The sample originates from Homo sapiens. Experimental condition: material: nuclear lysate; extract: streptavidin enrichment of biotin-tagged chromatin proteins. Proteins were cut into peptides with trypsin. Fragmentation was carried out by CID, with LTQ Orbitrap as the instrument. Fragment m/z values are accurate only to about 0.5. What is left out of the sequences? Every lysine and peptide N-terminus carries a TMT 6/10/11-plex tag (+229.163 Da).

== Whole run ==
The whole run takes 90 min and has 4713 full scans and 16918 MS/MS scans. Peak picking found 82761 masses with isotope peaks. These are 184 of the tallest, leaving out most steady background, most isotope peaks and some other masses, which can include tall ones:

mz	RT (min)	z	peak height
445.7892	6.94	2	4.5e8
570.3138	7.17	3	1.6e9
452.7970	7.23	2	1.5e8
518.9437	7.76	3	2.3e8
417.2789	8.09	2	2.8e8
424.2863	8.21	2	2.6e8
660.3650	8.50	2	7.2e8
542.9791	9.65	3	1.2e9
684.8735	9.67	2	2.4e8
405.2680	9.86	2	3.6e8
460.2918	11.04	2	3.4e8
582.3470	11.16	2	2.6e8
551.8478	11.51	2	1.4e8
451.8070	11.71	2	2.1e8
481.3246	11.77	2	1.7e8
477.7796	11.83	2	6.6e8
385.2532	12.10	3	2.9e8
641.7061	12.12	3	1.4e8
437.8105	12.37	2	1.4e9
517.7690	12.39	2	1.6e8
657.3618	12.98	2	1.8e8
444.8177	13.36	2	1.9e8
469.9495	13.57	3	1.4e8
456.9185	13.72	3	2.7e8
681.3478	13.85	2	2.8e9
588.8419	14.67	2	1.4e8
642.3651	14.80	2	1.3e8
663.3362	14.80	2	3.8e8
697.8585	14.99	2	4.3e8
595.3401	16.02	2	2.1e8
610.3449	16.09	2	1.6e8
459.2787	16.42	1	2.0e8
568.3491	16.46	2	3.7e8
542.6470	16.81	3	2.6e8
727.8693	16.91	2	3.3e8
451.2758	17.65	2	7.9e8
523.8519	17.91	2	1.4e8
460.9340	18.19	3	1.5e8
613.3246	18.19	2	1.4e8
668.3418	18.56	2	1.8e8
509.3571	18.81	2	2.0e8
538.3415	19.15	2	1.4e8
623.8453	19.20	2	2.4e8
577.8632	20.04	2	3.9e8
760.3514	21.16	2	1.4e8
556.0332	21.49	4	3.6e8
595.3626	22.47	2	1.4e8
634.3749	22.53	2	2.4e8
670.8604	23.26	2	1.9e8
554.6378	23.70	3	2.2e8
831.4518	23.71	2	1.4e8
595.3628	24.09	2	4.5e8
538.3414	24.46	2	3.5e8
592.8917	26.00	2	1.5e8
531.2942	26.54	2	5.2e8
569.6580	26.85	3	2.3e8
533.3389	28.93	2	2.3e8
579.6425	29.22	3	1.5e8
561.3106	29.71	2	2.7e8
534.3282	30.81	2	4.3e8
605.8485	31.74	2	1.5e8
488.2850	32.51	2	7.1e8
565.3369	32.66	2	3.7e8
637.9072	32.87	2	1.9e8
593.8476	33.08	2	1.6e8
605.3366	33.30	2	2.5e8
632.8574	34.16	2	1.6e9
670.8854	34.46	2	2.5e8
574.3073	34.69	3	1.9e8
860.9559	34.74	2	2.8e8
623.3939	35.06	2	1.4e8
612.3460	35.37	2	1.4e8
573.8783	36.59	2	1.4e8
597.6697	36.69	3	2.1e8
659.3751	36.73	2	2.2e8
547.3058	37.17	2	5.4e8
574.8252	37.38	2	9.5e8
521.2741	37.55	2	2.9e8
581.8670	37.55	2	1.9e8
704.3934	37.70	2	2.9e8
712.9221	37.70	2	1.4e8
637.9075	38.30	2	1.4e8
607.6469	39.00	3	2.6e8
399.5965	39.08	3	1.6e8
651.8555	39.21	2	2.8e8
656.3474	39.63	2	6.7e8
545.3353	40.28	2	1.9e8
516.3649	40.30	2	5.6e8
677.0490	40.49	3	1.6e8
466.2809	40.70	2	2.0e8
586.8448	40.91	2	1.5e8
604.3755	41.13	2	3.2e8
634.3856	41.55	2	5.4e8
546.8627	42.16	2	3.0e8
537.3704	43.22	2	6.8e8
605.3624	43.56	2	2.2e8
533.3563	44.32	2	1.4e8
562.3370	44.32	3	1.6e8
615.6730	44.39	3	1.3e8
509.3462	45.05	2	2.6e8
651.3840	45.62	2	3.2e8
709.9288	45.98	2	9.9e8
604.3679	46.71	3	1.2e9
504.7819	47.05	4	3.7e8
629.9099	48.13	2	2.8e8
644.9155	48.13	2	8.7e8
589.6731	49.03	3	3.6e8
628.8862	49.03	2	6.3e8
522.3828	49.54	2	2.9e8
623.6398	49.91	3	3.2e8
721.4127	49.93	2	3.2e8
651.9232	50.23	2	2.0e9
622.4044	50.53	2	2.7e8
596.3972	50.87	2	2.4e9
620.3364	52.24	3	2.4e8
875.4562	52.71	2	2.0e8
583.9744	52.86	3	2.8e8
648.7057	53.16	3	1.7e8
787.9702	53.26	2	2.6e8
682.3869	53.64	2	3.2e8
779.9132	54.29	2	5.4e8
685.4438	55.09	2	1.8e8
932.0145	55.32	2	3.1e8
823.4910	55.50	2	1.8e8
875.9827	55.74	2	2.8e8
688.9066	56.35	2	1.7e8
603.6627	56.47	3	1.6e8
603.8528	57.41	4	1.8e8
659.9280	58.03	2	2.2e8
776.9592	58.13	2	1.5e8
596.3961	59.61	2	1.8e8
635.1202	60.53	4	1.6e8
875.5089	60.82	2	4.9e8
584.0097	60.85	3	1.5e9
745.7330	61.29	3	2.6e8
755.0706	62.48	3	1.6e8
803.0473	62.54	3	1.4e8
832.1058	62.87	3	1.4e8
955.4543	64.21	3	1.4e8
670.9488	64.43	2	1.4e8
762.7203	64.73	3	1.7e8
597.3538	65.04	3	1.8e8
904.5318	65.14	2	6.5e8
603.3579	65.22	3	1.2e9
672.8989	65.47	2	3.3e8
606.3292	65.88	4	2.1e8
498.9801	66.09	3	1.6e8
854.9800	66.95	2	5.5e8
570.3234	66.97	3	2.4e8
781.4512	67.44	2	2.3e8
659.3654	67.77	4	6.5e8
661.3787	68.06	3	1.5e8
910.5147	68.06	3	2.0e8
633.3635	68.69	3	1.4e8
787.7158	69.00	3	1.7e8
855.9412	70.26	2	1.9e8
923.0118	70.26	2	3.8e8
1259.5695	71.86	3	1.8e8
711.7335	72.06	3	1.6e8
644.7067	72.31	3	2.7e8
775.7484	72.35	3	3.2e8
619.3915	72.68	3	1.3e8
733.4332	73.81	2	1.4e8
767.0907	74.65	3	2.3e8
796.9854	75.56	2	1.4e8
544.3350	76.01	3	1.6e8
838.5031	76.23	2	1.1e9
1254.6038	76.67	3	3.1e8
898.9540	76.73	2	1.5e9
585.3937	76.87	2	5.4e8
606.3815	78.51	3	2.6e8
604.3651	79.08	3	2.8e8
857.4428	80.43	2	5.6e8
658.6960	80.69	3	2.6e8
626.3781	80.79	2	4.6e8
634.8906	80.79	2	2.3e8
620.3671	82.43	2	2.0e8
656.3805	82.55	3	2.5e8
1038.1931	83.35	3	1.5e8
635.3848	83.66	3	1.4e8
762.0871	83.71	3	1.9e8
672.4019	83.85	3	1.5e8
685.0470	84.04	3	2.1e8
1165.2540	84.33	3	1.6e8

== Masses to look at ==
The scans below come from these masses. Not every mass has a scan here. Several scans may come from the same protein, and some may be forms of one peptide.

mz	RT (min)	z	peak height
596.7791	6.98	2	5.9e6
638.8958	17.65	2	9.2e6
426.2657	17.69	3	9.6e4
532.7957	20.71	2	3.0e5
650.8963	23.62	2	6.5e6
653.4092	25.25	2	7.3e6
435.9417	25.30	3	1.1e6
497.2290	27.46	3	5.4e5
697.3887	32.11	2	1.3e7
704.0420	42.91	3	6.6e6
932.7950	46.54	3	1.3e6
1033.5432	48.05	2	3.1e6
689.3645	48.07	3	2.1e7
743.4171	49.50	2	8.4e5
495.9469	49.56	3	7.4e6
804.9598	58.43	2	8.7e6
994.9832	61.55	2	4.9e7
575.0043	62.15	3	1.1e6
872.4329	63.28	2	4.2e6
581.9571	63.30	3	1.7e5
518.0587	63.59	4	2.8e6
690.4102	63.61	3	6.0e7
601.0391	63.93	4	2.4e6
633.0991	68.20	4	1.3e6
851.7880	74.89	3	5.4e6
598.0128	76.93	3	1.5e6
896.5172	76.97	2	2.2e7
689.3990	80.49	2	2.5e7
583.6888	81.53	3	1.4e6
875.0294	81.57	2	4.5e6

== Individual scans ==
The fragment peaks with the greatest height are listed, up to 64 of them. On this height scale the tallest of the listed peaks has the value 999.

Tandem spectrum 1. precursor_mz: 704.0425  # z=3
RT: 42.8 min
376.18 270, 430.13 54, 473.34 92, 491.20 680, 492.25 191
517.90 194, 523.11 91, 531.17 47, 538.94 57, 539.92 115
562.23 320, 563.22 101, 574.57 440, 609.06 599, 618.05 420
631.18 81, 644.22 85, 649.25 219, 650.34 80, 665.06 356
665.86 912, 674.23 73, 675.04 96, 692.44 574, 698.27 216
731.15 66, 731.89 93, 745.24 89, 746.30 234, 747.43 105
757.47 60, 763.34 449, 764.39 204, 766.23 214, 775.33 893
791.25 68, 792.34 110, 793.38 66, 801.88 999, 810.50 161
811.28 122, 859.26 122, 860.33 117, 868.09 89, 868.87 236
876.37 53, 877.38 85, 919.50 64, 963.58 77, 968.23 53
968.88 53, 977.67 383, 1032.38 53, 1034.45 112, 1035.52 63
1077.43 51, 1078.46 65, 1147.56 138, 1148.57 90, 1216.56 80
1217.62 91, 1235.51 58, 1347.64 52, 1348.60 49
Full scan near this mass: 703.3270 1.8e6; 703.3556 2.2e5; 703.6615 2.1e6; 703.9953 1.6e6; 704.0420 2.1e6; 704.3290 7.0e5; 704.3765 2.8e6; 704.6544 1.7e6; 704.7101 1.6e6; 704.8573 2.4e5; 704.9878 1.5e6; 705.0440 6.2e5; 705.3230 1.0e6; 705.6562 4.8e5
Best candidate: QNTAFQDLSINSADK, 99%
Protein: Outer kinetochore KNL1 complex subunit KNL1 (KNL1, Q8NG31)
Assigned peaks:
- y1+, 376.18
- y7-H2O++ or y2-H2O+, 473.34
- y2+, 491.20
- y2+ 13C, 492.25
- b7++, 517.90
- y8++, 538.94
- y3+, 562.23
- y3+ 13C, 563.22
- b8++, 574.57
- b9-H2O++, 609.06
- b9++, 618.05
- b4+, 644.22
- y4+, 649.25
- y4+ 13C, 650.34
- b10++, 674.23
- parent-H2O+++, 698.27
- y5-H2O+, 745.24
- y5-NH3+, 746.30
- y5-NH3+ 13C, 747.43
- y5+, 763.34
- y5+ 13C, 764.39
- b12++, 775.33
- b5+, 791.25
- b13++, 810.50
- b14++ or y14-H2O++, 868.09
- y6+, 876.37
- y14++, 877.38
- b6+, 919.50
- y7+, 963.58
- b7+, 1034.45
- b7+ 13C, 1035.52
- b8+, 1147.56
- b8+ 13C, 1148.57
- b9-H2O+, 1216.56
- b10+, 1347.64
- b10+ 13C, 1348.60

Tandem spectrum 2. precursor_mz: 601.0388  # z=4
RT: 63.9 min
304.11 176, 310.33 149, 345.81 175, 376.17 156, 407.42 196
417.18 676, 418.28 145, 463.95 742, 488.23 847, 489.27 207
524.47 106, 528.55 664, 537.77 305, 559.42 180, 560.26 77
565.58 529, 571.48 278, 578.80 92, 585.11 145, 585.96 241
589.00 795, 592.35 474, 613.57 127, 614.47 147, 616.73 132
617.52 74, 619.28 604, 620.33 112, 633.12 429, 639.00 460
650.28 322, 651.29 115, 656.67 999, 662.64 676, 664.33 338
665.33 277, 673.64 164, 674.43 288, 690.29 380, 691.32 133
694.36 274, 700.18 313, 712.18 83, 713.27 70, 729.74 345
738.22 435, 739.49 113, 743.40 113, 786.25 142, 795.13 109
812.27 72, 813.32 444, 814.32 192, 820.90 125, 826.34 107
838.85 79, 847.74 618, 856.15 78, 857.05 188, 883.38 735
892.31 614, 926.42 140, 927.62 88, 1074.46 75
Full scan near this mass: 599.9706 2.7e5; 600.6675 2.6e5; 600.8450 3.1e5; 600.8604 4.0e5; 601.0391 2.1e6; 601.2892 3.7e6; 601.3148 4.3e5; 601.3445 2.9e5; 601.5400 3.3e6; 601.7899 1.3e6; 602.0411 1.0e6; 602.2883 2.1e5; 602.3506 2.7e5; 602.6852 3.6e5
Best candidate: ASMMYLENGTPDTAAMALER, 99%
Protein: Gamma-soluble NSF attachment protein (NAPG, Q99747)
Assigned peaks:
- y2+, 304.11
- y5++, 310.33
- y6++, 345.81
- y3+, 417.18
- y3+ 13C, 418.28
- y4+, 488.23
- y4+ 13C, 489.27
- y10++, 537.77
- y12++, 616.73
- y5+, 619.28
- y5+ 13C, 620.33
- b4+, 650.28
- b4+ 13C, 651.29
- b10++, 664.33
- y13++, 673.64
- y6+, 690.29
- y6+ 13C, 691.32
- y14++, 738.22
- y15++, 795.13
- b5+, 813.32
- b5+ 13C, 814.32
- b13++, 820.90
- b14++, 856.15
- b15++, 892.31
- b6+, 926.42
- b6+ 13C, 927.62
- y10+, 1074.46

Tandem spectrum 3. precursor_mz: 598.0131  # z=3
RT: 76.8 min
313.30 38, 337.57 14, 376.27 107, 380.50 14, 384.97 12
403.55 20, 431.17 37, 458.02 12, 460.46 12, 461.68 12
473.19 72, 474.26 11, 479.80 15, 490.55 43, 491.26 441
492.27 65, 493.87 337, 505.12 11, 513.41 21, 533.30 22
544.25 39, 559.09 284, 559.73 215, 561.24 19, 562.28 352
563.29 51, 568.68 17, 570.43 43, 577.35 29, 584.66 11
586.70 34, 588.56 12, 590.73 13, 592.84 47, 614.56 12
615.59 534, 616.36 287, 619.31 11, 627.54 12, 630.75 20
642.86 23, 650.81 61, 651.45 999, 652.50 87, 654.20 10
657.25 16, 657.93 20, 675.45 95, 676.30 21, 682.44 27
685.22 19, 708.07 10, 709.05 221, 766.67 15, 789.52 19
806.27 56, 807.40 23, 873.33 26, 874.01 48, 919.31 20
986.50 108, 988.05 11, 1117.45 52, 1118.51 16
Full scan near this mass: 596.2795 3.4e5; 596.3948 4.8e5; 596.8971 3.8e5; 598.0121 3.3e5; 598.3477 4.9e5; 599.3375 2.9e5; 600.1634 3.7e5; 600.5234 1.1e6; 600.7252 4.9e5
Best candidate: DISNTLIMLADK, 99%
Protein: Metastasis-associated protein MTA3 (MTA3, Q9BTC8)
Assigned peaks:
- y1+, 376.27
- y2-H2O+, 473.19
- y2-H2O+ 13C, 474.26
- y2+, 491.26
- y2+ 13C, 492.27
- b7++, 493.87
- y3-H2O+, 544.25
- b8++, 559.73
- y3+, 562.28
- y3+ 13C, 563.29
- b9++ or y9-H2O++, 615.59
- b10++, 651.45
- y4+, 675.45
- y4+ 13C, 676.30
- b11++, 709.05
- y5+, 806.27
- y5+ 13C, 807.40
- b6+, 873.33
- b7+, 986.50
- b8+, 1117.45
- b8+ 13C, 1118.51

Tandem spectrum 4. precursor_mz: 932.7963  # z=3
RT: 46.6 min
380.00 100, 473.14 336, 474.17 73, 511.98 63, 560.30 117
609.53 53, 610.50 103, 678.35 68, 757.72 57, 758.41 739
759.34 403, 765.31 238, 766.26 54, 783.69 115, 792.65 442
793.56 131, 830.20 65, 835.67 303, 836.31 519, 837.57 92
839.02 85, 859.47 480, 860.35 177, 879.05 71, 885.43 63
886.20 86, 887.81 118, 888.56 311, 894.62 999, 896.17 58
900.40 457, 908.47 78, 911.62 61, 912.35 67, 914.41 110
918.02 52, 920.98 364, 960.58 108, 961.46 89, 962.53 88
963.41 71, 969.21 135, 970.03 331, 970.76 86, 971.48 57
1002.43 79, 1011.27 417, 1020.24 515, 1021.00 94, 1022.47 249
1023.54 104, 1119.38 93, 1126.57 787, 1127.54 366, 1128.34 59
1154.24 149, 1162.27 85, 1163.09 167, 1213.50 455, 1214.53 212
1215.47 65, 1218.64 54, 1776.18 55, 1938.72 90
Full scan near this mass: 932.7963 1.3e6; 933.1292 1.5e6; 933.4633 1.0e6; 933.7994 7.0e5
Best candidate: YSPTSPTYSPTS[Phospho]PVYTPTSPK, 90%
Protein: DNA-directed RNA polymerase II subunit RPB1 (POLR2A, P24928)
Assigned peaks:
- y5++, 380.00
- y2+, 473.14
- y2+ 13C, 474.17
- y7++, 511.98
- y3+, 560.30
- b4+, 678.35
- y5+, 758.41
- y5+ 13C, 759.34
- b5+, 765.31
- b5+ 13C, 766.26
- y12++, 792.65
- y13++, 836.31
- b14-H3PO4++, 839.02
- y6+, 859.47
- y6+ 13C, 860.35
- b14-H2O++, 879.05
- b14++, 887.81
- parent-H3PO4+++, 900.40
- y14-H2O++, 908.47
- b15-H2O++, 960.58
- b15++, 969.21
- b16-H3PO4++, 970.76
- y17-H3PO4++ or b16-H2O++, 1011.27
- b16++, 1020.24
- y7+, 1022.47
- y7+ 13C, 1023.54
- b18++, 1119.38
- b8+, 1126.57
- b8+ 13C, 1127.54
- b20-H3PO4++ or b19++, 1162.27
- b9+, 1213.50
- b9+ 13C, 1214.53
- y9+, 1218.64

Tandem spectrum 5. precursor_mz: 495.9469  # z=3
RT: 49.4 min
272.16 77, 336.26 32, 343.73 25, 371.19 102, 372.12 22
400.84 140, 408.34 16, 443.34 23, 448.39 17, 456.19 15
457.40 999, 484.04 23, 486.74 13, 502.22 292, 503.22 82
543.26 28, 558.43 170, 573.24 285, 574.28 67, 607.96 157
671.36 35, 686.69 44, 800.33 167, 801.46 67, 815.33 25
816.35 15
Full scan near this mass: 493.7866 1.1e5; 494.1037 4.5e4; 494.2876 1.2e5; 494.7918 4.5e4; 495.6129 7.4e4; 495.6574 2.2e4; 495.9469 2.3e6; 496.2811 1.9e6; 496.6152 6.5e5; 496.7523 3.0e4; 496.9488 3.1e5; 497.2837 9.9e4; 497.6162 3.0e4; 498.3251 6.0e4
Best candidate: AEIQELAMVPR, 99%
Protein: DNA-directed RNA polymerase II subunit RPB1 (POLR2A, P24928)
Assigned peaks:
- y2+, 272.16
- y6++, 343.73
- y3+, 371.19
- y3+ 13C, 372.12
- b5++, 400.84
- b6++, 457.40
- y4+, 502.22
- y4+ 13C, 503.22
- b3+, 543.26
- b8++, 558.43
- y5+, 573.24
- y5+ 13C, 574.28
- b9++, 607.96
- b4+, 671.36
- b5+, 800.33
- b5+ 13C, 801.46
- y7+, 815.33
- y7+ 13C, 816.35

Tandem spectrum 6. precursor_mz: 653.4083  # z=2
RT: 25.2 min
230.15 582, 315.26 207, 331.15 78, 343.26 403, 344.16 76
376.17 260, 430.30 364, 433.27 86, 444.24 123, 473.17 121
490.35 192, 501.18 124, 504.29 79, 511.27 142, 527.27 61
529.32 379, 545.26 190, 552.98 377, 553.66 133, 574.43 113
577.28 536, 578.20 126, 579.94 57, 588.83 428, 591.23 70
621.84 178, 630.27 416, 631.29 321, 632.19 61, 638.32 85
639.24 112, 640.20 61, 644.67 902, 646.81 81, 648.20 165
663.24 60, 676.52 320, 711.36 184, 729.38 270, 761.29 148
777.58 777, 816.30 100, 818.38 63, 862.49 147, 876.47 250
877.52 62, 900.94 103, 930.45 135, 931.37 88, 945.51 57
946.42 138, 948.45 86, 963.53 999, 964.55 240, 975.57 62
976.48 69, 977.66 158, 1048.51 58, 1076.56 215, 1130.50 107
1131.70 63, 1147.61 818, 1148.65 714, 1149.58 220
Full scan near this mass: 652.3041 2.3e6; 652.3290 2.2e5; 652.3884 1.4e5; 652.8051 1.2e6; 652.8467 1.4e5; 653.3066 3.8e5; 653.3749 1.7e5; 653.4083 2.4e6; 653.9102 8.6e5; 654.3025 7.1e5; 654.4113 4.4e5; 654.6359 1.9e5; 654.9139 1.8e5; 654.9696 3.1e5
Best candidate: ISVTVSNK, 99%
Protein: Uncharacterized protein C19orf47 (C19orf47, Q8N9M1)
Assigned peaks:
- a1+, 315.26
- b1+, 343.26
- y1+, 376.17
- b2+, 430.30
- y2-NH3+ or y7-H2O++, 473.17
- y2+, 490.35
- a3+, 501.18
- b3-H2O+, 511.27
- b3+, 529.32
- y3+, 577.28
- y3+ 13C, 578.20
- b4+, 630.27
- parent-H2O++, 644.67
- y4+, 676.52
- b5-H2O+, 711.36
- b5+, 729.38
- y5+, 777.58
- b6+, 816.30
- y6+, 876.47
- y6+ 13C, 877.52
- b7+, 930.45
- b7+ 13C, 931.37
- y7-H2O+, 945.51
- y7-NH3+, 946.42
- y7+, 963.53
- y7+ 13C, 964.55

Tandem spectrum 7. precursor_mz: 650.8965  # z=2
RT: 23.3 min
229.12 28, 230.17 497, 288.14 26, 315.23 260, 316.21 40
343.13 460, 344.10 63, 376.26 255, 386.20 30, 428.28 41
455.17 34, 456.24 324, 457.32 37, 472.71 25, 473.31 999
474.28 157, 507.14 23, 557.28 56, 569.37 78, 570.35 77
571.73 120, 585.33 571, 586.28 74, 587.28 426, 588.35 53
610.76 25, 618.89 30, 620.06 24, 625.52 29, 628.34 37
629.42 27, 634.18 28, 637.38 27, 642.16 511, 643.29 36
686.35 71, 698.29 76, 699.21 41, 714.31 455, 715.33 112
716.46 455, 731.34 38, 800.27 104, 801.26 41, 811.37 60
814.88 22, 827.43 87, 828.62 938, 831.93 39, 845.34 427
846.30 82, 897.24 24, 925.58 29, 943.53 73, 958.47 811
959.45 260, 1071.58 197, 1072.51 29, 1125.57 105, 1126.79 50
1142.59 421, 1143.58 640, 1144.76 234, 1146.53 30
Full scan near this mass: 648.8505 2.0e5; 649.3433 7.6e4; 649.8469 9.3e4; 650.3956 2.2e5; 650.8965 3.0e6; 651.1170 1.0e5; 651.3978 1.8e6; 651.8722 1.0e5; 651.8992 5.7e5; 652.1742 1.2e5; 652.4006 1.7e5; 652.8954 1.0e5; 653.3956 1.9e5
Best candidate: ILEENPK, 99%
Protein: Outer kinetochore KNL1 complex subunit KNL1 (KNL1, Q8NG31)
Assigned peaks:
- a1+, 315.23
- b1+, 343.13
- y1+, 376.26
- a2+, 428.28
- y2-H2O+, 455.17
- b2+, 456.24
- b2+ 13C, 457.32
- y2+, 473.31
- y2+ 13C, 474.28
- a3+, 557.28
- y3-H2O+, 569.37
- b3+, 585.33
- b3+ 13C, 586.28
- y3+, 587.28
- y3+ 13C, 588.35
- parent-H2O++, 642.16
- a4+, 686.35
- y4-H2O+, 698.29
- y4-H2O+ 13C, 699.21
- b4+, 714.31
- b4+ 13C, 715.33
- y4+, 716.46
- b5-NH3+, 811.37
- y5-H2O+, 827.43
- y5+, 845.34
- y5+ 13C, 846.30
- b6+, 925.58
- y6+, 958.47
- y6+ 13C, 959.45

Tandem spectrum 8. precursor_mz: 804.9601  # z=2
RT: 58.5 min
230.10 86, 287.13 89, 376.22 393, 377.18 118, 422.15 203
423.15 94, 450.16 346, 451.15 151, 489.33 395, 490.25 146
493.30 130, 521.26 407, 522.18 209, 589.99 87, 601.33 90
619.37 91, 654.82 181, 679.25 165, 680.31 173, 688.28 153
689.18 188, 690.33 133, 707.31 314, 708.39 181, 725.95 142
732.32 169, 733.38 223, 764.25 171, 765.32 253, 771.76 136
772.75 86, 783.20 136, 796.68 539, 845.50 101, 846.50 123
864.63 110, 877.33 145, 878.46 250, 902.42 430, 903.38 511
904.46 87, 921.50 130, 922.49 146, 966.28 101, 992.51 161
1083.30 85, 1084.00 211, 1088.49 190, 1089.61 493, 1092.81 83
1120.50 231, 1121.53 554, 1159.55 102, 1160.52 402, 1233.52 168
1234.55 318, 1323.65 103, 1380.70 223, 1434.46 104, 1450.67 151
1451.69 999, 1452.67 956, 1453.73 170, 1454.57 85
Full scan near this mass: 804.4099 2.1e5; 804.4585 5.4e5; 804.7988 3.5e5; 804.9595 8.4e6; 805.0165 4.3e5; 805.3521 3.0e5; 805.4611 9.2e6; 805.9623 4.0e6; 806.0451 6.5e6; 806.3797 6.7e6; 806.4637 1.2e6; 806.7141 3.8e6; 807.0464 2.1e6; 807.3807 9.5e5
Best candidate: GYAWGLNELK, 99%
Protein: Mannosyl-oligosaccharide 1,2-alpha-mannosidase IA (MAN1A1, P33908)
Assigned peaks:
- b1+, 287.13
- y1+, 376.22
- y1+ 13C, 377.18
- a2+, 422.15
- b2+, 450.16
- y2+, 489.33
- y2+ 13C, 490.25
- a3+, 493.30
- b3+, 521.26
- y3-NH3+, 601.33
- a4+, 679.25
- b4+, 707.31
- b4+ 13C, 708.39
- y4+, 732.32
- b5+, 764.25
- y5+, 845.50
- b6+, 877.33
- y6+, 902.42
- y7+, 1088.49
- b8+, 1120.50
- y8+, 1159.55
- b9+, 1233.52

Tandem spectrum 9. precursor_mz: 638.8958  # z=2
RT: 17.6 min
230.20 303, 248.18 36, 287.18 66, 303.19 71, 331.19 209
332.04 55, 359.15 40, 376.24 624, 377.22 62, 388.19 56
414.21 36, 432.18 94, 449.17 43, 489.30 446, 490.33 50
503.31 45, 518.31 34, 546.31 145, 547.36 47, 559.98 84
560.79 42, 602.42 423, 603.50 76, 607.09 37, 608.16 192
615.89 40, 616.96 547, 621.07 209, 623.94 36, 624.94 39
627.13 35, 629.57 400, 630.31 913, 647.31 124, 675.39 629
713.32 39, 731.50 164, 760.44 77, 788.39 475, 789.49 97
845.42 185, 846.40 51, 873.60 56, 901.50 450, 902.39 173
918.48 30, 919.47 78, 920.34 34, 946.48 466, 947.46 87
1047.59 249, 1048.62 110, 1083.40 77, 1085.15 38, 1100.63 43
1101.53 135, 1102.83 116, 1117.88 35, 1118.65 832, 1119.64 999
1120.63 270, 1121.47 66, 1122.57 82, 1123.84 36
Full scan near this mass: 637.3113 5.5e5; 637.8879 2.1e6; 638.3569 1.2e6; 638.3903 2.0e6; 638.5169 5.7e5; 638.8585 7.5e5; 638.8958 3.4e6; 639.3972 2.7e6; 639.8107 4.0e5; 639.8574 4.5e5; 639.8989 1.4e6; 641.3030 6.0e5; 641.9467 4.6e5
Best candidate: TTNEIIK, 99%
Protein: Outer kinetochore KNL1 complex subunit KNL1 (KNL1, Q8NG31)
Assigned peaks:
- a1+, 303.19
- b1+, 331.19
- y1-NH3+, 359.15
- y1+, 376.24
- y1+ 13C, 377.22
- b2-H2O+, 414.21
- b2+, 432.18
- y2+, 489.30
- y2+ 13C, 490.33
- a3+, 518.31
- b3+, 546.31
- b3+ 13C, 547.36
- y3+, 602.42
- y3+ 13C, 603.50
- parent-H2O++, 630.31
- a4+, 647.31
- b4+, 675.39
- y4+, 731.50
- a5+, 760.44
- b5+, 788.39
- b5+ 13C, 789.49
- y5+, 845.42
- y5+ 13C, 846.40
- a6+, 873.60
- b6+, 901.50
- b6+ 13C, 902.39
- y6+, 946.48
- y6+ 13C, 947.46

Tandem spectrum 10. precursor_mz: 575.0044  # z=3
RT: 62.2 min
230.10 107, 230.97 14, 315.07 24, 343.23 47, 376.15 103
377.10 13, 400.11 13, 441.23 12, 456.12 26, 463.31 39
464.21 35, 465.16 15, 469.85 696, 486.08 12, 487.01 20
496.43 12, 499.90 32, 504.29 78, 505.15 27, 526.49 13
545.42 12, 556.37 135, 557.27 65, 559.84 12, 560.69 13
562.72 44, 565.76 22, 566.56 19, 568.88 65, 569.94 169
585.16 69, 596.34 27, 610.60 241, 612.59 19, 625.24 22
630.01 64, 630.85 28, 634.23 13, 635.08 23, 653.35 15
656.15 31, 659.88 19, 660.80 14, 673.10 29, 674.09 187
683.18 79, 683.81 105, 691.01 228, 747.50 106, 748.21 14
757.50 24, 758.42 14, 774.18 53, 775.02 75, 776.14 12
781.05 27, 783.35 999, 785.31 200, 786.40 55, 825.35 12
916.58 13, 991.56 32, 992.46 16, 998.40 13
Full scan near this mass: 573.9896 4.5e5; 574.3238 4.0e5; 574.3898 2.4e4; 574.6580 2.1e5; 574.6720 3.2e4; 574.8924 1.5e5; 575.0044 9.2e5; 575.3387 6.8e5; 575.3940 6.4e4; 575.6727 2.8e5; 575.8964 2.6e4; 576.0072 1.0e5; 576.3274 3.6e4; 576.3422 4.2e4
Best candidate: ILEAELAVEQK with a sodium ion in place of a proton (+21.982 Da); the site is not settled, 90%
Protein: Retinoic acid receptor RXR-beta (RXRB, P28702)
Assigned peaks:
- a1+, 315.07
- b1+, 343.23
- y1+, 376.15
- y1+ 13C, 377.10
- b2+, 456.12
- y6++, 469.85
- y2+, 504.29
- y2+ 13C, 505.15
- y8++, 569.94
- b3+, 585.16
- b9++, 610.60
- b4+, 656.15
- b10++, 674.09
- y10++, 691.01
- b5+, 785.31
- b5+ 13C, 786.40

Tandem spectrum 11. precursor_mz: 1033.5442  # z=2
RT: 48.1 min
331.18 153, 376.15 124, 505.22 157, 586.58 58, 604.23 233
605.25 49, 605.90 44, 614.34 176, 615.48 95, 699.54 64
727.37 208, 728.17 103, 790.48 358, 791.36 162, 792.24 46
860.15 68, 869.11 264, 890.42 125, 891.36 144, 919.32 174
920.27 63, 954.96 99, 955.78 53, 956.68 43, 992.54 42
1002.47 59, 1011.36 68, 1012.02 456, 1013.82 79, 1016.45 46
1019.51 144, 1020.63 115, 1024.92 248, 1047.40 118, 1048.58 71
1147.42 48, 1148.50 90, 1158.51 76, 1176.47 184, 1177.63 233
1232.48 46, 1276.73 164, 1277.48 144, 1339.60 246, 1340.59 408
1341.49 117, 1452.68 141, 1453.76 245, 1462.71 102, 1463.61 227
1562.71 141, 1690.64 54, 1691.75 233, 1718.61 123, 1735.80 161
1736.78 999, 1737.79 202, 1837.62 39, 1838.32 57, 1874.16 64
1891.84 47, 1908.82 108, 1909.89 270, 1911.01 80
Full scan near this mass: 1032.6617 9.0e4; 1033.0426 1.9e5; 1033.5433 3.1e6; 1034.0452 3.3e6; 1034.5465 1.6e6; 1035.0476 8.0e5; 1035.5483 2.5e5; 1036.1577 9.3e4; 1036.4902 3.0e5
Best candidate: TPWLYEQEGEVEK, 99%
Protein: Pericentriolar material 1 protein (PCM1, Q15154)
Assigned peaks:
- b1+, 331.18
- y1+, 376.15
- y2+, 505.22
- y3+, 604.23
- y3+ 13C, 605.25
- b3+, 614.34
- b3+ 13C, 615.48
- b4+, 727.37
- b4+ 13C, 728.17
- y5+, 790.48
- y5+ 13C, 791.36
- b5+, 890.42
- y6+, 919.32
- y6+ 13C, 920.27
- b6-NH3+, 1002.47
- b6+, 1019.51
- b6+ 13C, 1020.63
- y7+, 1047.40
- y7+ 13C, 1048.58
- b7+, 1147.42
- y8-H2O+, 1158.51
- y8+, 1176.47
- b8+, 1276.73
- y9+, 1339.60
- y10+, 1452.68
- b10+, 1462.71
- b12+, 1690.64
- y12+, 1735.80

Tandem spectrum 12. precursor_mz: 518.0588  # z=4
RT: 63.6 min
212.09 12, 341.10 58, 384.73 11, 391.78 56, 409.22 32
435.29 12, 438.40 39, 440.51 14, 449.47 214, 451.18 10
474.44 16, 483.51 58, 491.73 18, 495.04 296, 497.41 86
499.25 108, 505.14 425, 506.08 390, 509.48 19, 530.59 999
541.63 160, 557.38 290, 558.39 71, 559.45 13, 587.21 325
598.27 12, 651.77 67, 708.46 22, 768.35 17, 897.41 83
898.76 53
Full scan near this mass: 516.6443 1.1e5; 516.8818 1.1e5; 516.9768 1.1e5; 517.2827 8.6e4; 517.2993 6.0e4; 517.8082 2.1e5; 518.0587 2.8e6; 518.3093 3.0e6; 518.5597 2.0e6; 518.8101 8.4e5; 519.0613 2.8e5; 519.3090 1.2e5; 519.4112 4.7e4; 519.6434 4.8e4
Best candidate: TLLPNEIAIRPMDK, 99%
Protein: Outer kinetochore KNL1 complex subunit KNL1 (KNL1, Q8NG31)
Assigned peaks:
- y8+++, 391.78
- y5++, 438.40
- b6++, 449.47
- y6++, 495.04
- y11-H2O+++ or y11-NH3+++, 499.25
- y11+++, 505.14
- y7++, 530.59
- b8++, 541.63
- b3+, 557.38
- b3+ 13C, 558.39
- y8++, 587.21
- y9++, 651.77
- y10++, 708.46
- b6+, 897.41

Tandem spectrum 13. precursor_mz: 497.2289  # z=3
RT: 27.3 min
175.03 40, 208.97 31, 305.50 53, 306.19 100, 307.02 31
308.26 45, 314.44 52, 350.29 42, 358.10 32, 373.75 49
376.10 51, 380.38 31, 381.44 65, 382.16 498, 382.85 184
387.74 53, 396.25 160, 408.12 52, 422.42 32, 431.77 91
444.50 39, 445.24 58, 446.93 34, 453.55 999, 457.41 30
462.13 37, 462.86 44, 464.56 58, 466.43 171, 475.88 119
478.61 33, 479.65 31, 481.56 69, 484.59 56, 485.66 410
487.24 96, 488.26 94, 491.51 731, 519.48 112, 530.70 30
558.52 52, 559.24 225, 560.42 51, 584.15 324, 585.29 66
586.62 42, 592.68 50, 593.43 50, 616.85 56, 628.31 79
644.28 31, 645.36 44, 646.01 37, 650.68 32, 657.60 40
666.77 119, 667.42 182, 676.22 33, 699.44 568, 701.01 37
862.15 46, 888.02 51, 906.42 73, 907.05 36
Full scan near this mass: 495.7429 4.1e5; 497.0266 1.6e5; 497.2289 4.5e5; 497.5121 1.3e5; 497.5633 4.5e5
Best candidate: QSNS[Dehydrated]YDMFMR, 90%
Protein: Aspartate--tRNA ligase, cytoplasmic (DARS1, P14868)
Assigned peaks:
- y1+, 175.03
- y2+, 306.19
- y5++, 350.29
- b5++, 396.25
- y6++, 431.77
- b2+, 445.24
- b6++, 453.55
- y7++, 466.43
- parent-H2O+++, 491.51
- b7++, 519.48
- b3+, 559.24
- b3+ 13C, 560.42
- y4+, 584.15
- y4+ 13C, 585.29
- b4+, 628.31
- y5+, 699.44
- b6+, 906.42

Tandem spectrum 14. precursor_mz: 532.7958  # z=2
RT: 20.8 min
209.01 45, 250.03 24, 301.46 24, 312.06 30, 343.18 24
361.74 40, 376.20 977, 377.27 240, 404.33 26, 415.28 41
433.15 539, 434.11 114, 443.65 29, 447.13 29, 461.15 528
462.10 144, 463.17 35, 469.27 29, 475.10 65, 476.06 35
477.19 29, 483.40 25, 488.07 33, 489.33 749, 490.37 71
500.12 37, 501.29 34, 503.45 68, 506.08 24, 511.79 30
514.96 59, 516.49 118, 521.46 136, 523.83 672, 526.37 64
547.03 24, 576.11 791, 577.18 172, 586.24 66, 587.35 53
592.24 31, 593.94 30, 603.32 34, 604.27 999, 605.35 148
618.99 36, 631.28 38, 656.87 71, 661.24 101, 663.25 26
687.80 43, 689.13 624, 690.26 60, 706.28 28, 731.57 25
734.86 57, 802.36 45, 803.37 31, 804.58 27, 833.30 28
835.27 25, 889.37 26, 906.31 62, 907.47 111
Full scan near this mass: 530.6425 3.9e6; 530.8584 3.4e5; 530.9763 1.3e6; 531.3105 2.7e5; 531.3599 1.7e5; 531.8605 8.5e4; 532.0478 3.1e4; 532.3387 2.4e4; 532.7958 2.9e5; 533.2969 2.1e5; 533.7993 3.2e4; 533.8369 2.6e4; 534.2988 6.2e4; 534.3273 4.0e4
Best candidate: unidentified

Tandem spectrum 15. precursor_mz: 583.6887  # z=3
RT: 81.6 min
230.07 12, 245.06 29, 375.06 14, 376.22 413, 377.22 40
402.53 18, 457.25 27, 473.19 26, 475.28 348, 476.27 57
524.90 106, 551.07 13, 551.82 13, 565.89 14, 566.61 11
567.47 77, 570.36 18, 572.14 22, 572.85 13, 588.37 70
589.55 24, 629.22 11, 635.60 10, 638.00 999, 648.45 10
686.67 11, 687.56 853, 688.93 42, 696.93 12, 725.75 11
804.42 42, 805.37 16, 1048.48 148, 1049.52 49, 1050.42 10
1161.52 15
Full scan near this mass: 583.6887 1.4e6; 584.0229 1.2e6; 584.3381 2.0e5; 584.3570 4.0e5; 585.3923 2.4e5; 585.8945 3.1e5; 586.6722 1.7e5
Best candidate: GFTLGVEDILVK, 99%
Protein: DNA-directed RNA polymerase I subunit RPA1 (POLR1A, O95602)
Assigned peaks:
- y1+, 376.22
- y1+ 13C, 377.22
- y2-H2O+, 457.25
- y6++, 473.19
- y2+, 475.28
- y2+ 13C, 476.27
- b8++, 524.90
- b9-H2O++, 572.14
- y3+, 588.37
- y3+ 13C, 589.55
- b10++, 638.00
- b11++, 687.56
- b6+, 804.42
- b6+ 13C, 805.37
- b8+, 1048.48
- b8+ 13C, 1049.52

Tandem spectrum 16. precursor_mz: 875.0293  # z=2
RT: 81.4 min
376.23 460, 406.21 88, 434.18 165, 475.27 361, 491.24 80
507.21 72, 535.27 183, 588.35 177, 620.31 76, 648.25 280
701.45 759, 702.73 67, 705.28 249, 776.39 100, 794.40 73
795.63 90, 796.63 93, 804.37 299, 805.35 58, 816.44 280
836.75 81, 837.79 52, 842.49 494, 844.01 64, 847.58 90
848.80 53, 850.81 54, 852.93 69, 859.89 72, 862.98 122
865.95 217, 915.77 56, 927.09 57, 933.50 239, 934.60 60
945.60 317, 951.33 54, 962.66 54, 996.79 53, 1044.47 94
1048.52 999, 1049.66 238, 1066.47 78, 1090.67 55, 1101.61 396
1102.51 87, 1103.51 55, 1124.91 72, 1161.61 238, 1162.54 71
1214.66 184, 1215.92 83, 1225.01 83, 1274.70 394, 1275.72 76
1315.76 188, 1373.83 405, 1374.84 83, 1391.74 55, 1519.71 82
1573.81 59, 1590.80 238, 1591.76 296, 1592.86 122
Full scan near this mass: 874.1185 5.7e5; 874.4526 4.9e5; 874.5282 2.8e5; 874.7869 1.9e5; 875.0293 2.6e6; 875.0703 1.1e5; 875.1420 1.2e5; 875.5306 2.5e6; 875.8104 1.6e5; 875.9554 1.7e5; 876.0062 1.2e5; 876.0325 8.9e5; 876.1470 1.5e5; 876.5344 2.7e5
Same neutral mass as scan 15, at another charge and at about the same time. Recurring here: that scan's b6+, b8+, y1+, y2+ and y3+.
Best candidate: GFTLGVEDILVK, 99%
Protein: DNA-directed RNA polymerase I subunit RPA1 (POLR1A, O95602)
Assigned peaks:
- y1+, 376.23
- a2+, 406.21
- b2+, 434.18
- y2+, 475.27
- a3+, 507.21
- b3+, 535.27
- y3+, 588.35
- a4+, 620.31
- b4+, 648.25
- y4+, 701.45
- b5+, 705.28
- a6+, 776.39
- b6+, 804.37
- b6+ 13C, 805.35
- y5+, 816.44
- parent-H2O++, 865.95
- b7+, 933.50
- b7+ 13C, 934.60
- y6+, 945.60
- y7+, 1044.47
- b8+, 1048.52
- b8+ 13C, 1049.66
- y8+, 1101.61
- y8+ 13C, 1102.51
- b9+, 1161.61
- b9+ 13C, 1162.54
- y9+, 1214.66
- b10+, 1274.70
- b10+ 13C, 1275.72
- y10+, 1315.76
- b11+, 1373.83
- b11+ 13C, 1374.84

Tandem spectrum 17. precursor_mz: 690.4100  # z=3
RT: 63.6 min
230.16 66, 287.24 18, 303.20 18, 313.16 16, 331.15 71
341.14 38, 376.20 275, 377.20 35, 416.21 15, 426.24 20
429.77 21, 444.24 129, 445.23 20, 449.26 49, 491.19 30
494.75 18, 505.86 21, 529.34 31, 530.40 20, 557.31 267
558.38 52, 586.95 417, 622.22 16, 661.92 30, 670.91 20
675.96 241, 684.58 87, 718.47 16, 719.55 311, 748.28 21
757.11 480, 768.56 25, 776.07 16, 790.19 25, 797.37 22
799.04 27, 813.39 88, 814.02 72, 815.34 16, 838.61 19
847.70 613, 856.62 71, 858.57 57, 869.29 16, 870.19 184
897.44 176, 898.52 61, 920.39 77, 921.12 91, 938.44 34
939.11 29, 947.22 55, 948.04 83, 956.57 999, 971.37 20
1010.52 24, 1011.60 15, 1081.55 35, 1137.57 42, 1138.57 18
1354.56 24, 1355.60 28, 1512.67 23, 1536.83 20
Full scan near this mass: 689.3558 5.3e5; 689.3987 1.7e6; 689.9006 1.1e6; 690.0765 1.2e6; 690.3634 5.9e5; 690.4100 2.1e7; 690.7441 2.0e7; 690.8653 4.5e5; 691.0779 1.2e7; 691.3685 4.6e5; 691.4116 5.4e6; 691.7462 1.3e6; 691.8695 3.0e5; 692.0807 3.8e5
The same neutral mass as scan 12, at another charge and at about the same time. The peaks in common include scan 12's b3+, b6+ and y8++.
Best candidate: TLLPNEIAIRPMDK, 99%
Protein: Outer kinetochore KNL1 complex subunit KNL1 (KNL1, Q8NG31)
Assigned peaks:
- b1+, 331.15
- y1+, 376.20
- y1+ 13C, 377.20
- b2+, 444.24
- b2+ 13C, 445.23
- y2+, 491.19
- b7++, 505.86
- a3+, 529.34
- b3+, 557.31
- b3+ 13C, 558.38
- y8++, 586.95
- b10++, 675.96
- parent-H2O+++, 684.58
- y4+, 719.55
- y11++, 757.11
- b5+, 768.56
- b12++, 790.19
- y12++, 813.39
- b13++, 847.70
- y13++, 870.19
- b6+, 897.44
- b6+ 13C, 898.52
- b7+, 1010.52
- b7+ 13C, 1011.60
- b8+, 1081.55
- y11+, 1512.67

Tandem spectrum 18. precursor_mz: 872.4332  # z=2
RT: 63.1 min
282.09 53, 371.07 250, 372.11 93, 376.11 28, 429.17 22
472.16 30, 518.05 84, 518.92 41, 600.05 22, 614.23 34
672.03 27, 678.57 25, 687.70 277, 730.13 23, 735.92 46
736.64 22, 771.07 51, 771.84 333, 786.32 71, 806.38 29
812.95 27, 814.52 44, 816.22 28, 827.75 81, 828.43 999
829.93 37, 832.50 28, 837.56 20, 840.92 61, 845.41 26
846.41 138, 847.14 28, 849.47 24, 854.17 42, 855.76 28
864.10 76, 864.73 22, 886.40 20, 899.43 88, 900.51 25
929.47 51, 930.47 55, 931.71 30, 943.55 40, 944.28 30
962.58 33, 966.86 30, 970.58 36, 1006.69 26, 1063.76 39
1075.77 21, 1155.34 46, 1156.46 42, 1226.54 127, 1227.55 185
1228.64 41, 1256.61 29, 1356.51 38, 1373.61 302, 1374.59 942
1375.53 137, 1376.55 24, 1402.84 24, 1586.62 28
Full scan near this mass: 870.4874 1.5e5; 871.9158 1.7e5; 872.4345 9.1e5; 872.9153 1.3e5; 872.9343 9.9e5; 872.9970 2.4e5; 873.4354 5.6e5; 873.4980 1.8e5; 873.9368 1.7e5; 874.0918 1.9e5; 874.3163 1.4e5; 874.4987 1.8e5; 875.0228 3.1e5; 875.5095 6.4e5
Best candidate: SAPDVDDPEAFPALA, 90%
Protein: SERPINE1 mRNA-binding protein 1 (SERBP1, Q8NC51)
Assigned peaks:
- y4+, 371.07
- y5+, 518.05
- a6+, 786.32
- b6+, 814.52
- b7+, 929.47
- y9+, 930.47
- b9+, 1155.34
- b9+ 13C, 1156.46
- b10+, 1226.54
- y13+, 1356.51
- b11+, 1373.61

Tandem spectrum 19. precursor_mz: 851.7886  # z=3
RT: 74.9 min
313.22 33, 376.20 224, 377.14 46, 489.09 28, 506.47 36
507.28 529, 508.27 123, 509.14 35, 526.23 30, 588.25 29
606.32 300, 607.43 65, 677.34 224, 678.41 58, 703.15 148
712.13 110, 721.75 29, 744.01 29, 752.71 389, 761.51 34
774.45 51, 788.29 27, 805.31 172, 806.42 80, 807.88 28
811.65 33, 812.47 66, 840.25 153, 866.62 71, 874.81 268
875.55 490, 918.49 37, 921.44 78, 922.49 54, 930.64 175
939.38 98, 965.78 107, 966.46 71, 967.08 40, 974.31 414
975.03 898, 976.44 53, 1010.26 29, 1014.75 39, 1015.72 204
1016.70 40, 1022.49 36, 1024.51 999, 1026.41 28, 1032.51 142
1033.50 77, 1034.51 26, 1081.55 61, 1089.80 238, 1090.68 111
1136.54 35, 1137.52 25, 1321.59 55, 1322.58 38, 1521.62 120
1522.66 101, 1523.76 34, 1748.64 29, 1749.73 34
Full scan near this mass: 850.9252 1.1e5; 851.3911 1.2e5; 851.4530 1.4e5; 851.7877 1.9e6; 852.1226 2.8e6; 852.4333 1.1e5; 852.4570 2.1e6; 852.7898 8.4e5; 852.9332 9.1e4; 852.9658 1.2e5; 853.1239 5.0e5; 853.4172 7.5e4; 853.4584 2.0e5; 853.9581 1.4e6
Best candidate: LGDQMFTNGQTVNLQAVMK, 99%
Protein: DNA-directed RNA polymerase I subunit RPA1 (POLR1A, O95602)
Assigned peaks:
- y1+, 376.20
- y1+ 13C, 377.14
- y2+, 507.28
- y2+ 13C, 508.27
- y3+, 606.32
- y3+ 13C, 607.43
- y4+, 677.34
- y4+ 13C, 678.41
- b11-H2O++ or b11-NH3++, 703.15
- b11++, 712.13
- b12++, 761.51
- b5+, 774.45
- y5-NH3+, 788.29
- y5+, 805.31
- y5+ 13C, 806.42
- y13-H2O++, 807.88
- b14++, 874.81
- y6+, 918.49
- b6+, 921.44
- b6+ 13C, 922.49
- b15++, 939.38
- b16-H2O++ or b16-NH3++, 965.78
- b16++, 974.31
- b7+, 1022.49
- b17++, 1024.51
- y7+, 1032.51
- y7+ 13C, 1033.50
- b18++, 1089.80
- b8+, 1136.54
- b8+ 13C, 1137.52
- b10+, 1321.59
- b10+ 13C, 1322.58
- b12+, 1521.62
- b12+ 13C, 1522.66

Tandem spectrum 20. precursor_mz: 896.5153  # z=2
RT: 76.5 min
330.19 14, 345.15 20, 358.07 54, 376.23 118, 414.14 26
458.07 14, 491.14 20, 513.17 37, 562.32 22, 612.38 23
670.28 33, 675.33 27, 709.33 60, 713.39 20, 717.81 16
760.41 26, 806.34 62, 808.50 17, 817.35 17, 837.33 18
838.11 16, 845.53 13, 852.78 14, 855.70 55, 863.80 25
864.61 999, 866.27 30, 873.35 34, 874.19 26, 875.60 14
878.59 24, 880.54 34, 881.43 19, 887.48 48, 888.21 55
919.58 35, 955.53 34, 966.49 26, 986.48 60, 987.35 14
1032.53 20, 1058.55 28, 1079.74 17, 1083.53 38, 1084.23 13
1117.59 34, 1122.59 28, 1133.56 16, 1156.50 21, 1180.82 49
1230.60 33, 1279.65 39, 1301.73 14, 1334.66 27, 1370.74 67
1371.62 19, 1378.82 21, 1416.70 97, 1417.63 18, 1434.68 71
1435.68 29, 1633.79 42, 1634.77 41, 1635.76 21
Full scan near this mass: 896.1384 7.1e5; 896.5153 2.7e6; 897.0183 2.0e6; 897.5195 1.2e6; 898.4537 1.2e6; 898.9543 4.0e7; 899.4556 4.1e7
The same neutral mass as scan 3, in a different charge state and at about the same time. Recurring here: that scan's b6+, b7+, b8+, y1+, y3+, y4+ and y5+.
Best candidate: DISNTLIMLADK, 99%
Protein: Metastasis-associated protein MTA3 (MTA3, Q9BTC8)
Assigned peaks:
- b1+, 345.15
- y1+, 376.23
- y3+, 562.32
- y4+, 675.33
- b5+, 760.41
- y5+, 806.34
- b6+, 873.35
- parent-H2O++, 887.48
- y6+, 919.58
- b7+, 986.48
- b7+ 13C, 987.35
- y7+, 1032.53
- b8+, 1117.59
- b10+, 1301.73
- y10+, 1334.66
- b11+, 1416.70
- b11+ 13C, 1417.63

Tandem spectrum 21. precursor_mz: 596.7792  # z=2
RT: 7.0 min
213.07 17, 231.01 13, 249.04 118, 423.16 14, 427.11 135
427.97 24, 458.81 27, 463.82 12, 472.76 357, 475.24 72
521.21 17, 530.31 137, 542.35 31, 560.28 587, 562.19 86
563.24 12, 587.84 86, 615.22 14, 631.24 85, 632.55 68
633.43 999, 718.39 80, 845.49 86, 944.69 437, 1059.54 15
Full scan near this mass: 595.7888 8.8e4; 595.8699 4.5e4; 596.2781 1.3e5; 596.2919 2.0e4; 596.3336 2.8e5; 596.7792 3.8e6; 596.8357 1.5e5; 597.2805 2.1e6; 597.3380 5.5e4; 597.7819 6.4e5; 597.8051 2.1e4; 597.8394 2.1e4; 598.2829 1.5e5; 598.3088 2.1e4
Best candidate: SSASAPDVDD, 99%
Protein: SERPINE1 mRNA-binding protein 1 (SERBP1, Q8NC51)
Assigned peaks:
- y2+, 249.04
- b3+, 475.24
- y5-H2O+, 542.35
- y5+, 560.28
- b4+, 562.19
- b4+ 13C, 563.24
- parent-H2O++, 587.84
- y6+, 631.24
- b5+, 633.43
- y7+, 718.39
- b7+, 845.49
- b8+, 944.69
- b9+, 1059.54

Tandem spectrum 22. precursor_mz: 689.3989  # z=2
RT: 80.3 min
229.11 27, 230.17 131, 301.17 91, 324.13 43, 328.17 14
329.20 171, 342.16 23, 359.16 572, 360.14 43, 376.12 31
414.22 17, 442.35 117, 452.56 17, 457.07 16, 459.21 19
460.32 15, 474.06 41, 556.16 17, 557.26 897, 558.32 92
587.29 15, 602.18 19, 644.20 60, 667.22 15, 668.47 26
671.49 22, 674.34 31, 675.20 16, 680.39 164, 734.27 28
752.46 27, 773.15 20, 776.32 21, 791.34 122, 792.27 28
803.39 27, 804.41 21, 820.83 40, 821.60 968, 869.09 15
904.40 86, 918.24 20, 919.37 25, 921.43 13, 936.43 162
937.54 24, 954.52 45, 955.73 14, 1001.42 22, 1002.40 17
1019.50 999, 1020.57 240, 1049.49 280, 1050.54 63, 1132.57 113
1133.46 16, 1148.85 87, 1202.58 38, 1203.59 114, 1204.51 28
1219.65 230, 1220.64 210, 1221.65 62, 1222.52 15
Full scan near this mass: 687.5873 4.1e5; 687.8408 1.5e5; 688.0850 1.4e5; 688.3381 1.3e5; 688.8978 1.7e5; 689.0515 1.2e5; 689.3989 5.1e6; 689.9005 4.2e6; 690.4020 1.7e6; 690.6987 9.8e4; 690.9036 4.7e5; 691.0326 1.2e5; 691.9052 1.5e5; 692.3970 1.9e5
Best candidate: VLDSFLDLAR, 99%
Protein: Neutral amino acid transporter B(0) (SLC1A5, Q15758)
Assigned peaks:
- y2-NH3+, 229.11
- a1+, 301.17
- b1+, 329.20
- y3-NH3+, 342.16
- y3+, 359.16
- y3+ 13C, 360.14
- a2+, 414.22
- b2+, 442.35
- y4+, 474.06
- b3+, 557.26
- b3+ 13C, 558.32
- b4+, 644.20
- parent-H2O++, 680.39
- y6+, 734.27
- b5+, 791.34
- b5+ 13C, 792.27
- y7-H2O+, 803.39
- y7+, 821.60
- b6+, 904.40
- y8-NH3+, 919.37
- y8+, 936.43
- y8+ 13C, 937.54
- b7-H2O+, 1001.42
- b7-H2O+ 13C, 1002.40
- b7+, 1019.50
- b7+ 13C, 1020.57
- y9+, 1049.49
- y9+ 13C, 1050.54
- b8+, 1132.57
- b8+ 13C, 1133.46
- b9+, 1203.59
- b9+ 13C, 1204.51

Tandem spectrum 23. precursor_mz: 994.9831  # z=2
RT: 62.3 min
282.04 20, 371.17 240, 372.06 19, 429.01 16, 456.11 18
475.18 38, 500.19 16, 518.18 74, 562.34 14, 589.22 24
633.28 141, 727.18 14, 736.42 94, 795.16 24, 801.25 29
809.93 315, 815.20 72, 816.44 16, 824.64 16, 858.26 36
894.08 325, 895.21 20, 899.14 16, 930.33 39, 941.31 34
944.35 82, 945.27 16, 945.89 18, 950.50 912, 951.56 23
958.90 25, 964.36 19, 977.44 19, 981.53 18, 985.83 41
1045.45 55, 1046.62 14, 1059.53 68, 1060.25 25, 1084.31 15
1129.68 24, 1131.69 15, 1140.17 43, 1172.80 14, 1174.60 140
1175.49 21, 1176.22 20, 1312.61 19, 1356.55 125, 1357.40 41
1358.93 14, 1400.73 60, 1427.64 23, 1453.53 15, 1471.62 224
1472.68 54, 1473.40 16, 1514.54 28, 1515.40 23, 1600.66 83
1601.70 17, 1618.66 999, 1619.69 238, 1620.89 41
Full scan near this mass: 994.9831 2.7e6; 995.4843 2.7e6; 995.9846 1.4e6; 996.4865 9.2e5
Against scan 18, the neutral mass is about 245.10 Da heavier. Shared peaks include scan 18's y4+, y5+, y9+ and y13+. Shifted by that mass: scan 18's b6+ to 1059.53 (b9+ here), b7+ to 1174.60 (b10+ here), b9+ to 1400.73 (b12+ here), b10+ to 1471.62 (b13+ here), b11+ to 1618.66 (b14+ here).
Best candidate: SSASAPDVDDPEAFPALA, 99%
Protein: SERPINE1 mRNA-binding protein 1 (SERBP1, Q8NC51)
Assigned peaks:
- y4+, 371.17
- y4+ 13C, 372.06
- b3+, 475.18
- y5+, 518.18
- y6+, 589.22
- b5+, 633.28
- y9+, 930.33
- b8+, 944.35
- b8+ 13C, 945.27
- parent-H2O++, 985.83
- y10+, 1045.45
- y10+ 13C, 1046.62
- b9+, 1059.53
- b10+, 1174.60
- b10+ 13C, 1175.49
- y13+, 1356.55
- y13+ 13C, 1357.40
- b12+, 1400.73
- y14+, 1427.64
- b13+, 1471.62
- b13+ 13C, 1472.68
- y15+, 1514.54
- y15+ 13C, 1515.40
- b14-H2O+, 1600.66
- b14-H2O+ 13C, 1601.70
- b14+, 1618.66
- b14+ 13C, 1619.69

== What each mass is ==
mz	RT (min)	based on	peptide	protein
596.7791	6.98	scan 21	SSASAPDVDD	SERBP1
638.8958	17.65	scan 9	TTNEIIK	KNL1
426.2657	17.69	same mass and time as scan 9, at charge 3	TTNEIIK	KNL1
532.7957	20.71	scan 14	unknown	-
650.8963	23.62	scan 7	ILEENPK	KNL1
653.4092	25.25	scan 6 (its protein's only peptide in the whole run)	ISVTVSNK	C19orf47 (rests on one peptide)
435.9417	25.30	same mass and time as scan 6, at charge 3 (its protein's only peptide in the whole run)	ISVTVSNK	C19orf47 (rests on one peptide)
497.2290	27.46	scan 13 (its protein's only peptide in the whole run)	QSNS[Dehydrated]YDMFMR	DARS1 (rests on one peptide)
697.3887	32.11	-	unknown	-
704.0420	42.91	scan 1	QNTAFQDLSINSADK	KNL1
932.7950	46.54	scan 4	YSPTSPTYSPTS[Phospho]PVYTPTSPK	POLR2A
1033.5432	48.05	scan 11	TPWLYEQEGEVEK	PCM1
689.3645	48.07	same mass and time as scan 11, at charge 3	TPWLYEQEGEVEK	PCM1
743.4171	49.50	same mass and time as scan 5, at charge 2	AEIQELAMVPR	POLR2A
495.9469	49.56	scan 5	AEIQELAMVPR	POLR2A
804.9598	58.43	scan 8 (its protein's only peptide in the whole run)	GYAWGLNELK	MAN1A1 (rests on one peptide)
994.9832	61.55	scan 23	SSASAPDVDDPEAFPALA	SERBP1
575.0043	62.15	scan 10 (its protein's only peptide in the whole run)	ILEAELAVEQK, carrying a sodium ion in place of a proton (+21.982 Da) at an undetermined site	RXRB (rests on one peptide)
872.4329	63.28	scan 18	SAPDVDDPEAFPALA	SERBP1
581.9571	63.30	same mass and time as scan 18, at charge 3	SAPDVDDPEAFPALA	SERBP1
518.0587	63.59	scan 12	TLLPNEIAIRPMDK	KNL1
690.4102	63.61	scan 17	TLLPNEIAIRPMDK	KNL1
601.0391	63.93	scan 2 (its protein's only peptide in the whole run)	ASMMYLENGTPDTAAMALER	NAPG (rests on one peptide)
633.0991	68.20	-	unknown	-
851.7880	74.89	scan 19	LGDQMFTNGQTVNLQAVMK	POLR1A
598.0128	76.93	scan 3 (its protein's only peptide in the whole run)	DISNTLIMLADK	MTA3 (rests on one peptide)
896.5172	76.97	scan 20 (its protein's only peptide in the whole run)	DISNTLIMLADK	MTA3 (rests on one peptide)
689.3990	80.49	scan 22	VLDSFLDLAR	SLC1A5
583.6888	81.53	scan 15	GFTLGVEDILVK	POLR1A
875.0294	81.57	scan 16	GFTLGVEDILVK	POLR1A

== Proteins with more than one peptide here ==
- Scans 1, 7, 9, 12 and 17: 4 peptides of Outer kinetochore KNL1 complex subunit KNL1 (KNL1, Q8NG31). These scans cover residues 394-408, 1166-1179, 1208-1214 and 1266-1272 of its 2342 residues.
- Scans 4 and 5: 2 peptides of DNA-directed RNA polymerase II subunit RPB1 (POLR2A, P24928). These scans cover residues 513-523 and 1888-1908 of its 1970 residues.
- Scans 15, 16 and 19: 2 peptides of DNA-directed RNA polymerase I subunit RPA1 (POLR1A, O95602). These scans cover residues 315-333 and 794-805 of its 1720 residues.
- Scans 18, 21 and 23: 3 peptides of SERPINE1 mRNA-binding protein 1 (SERBP1, Q8NC51). These scans cover residues 391-408 of its 408 residues.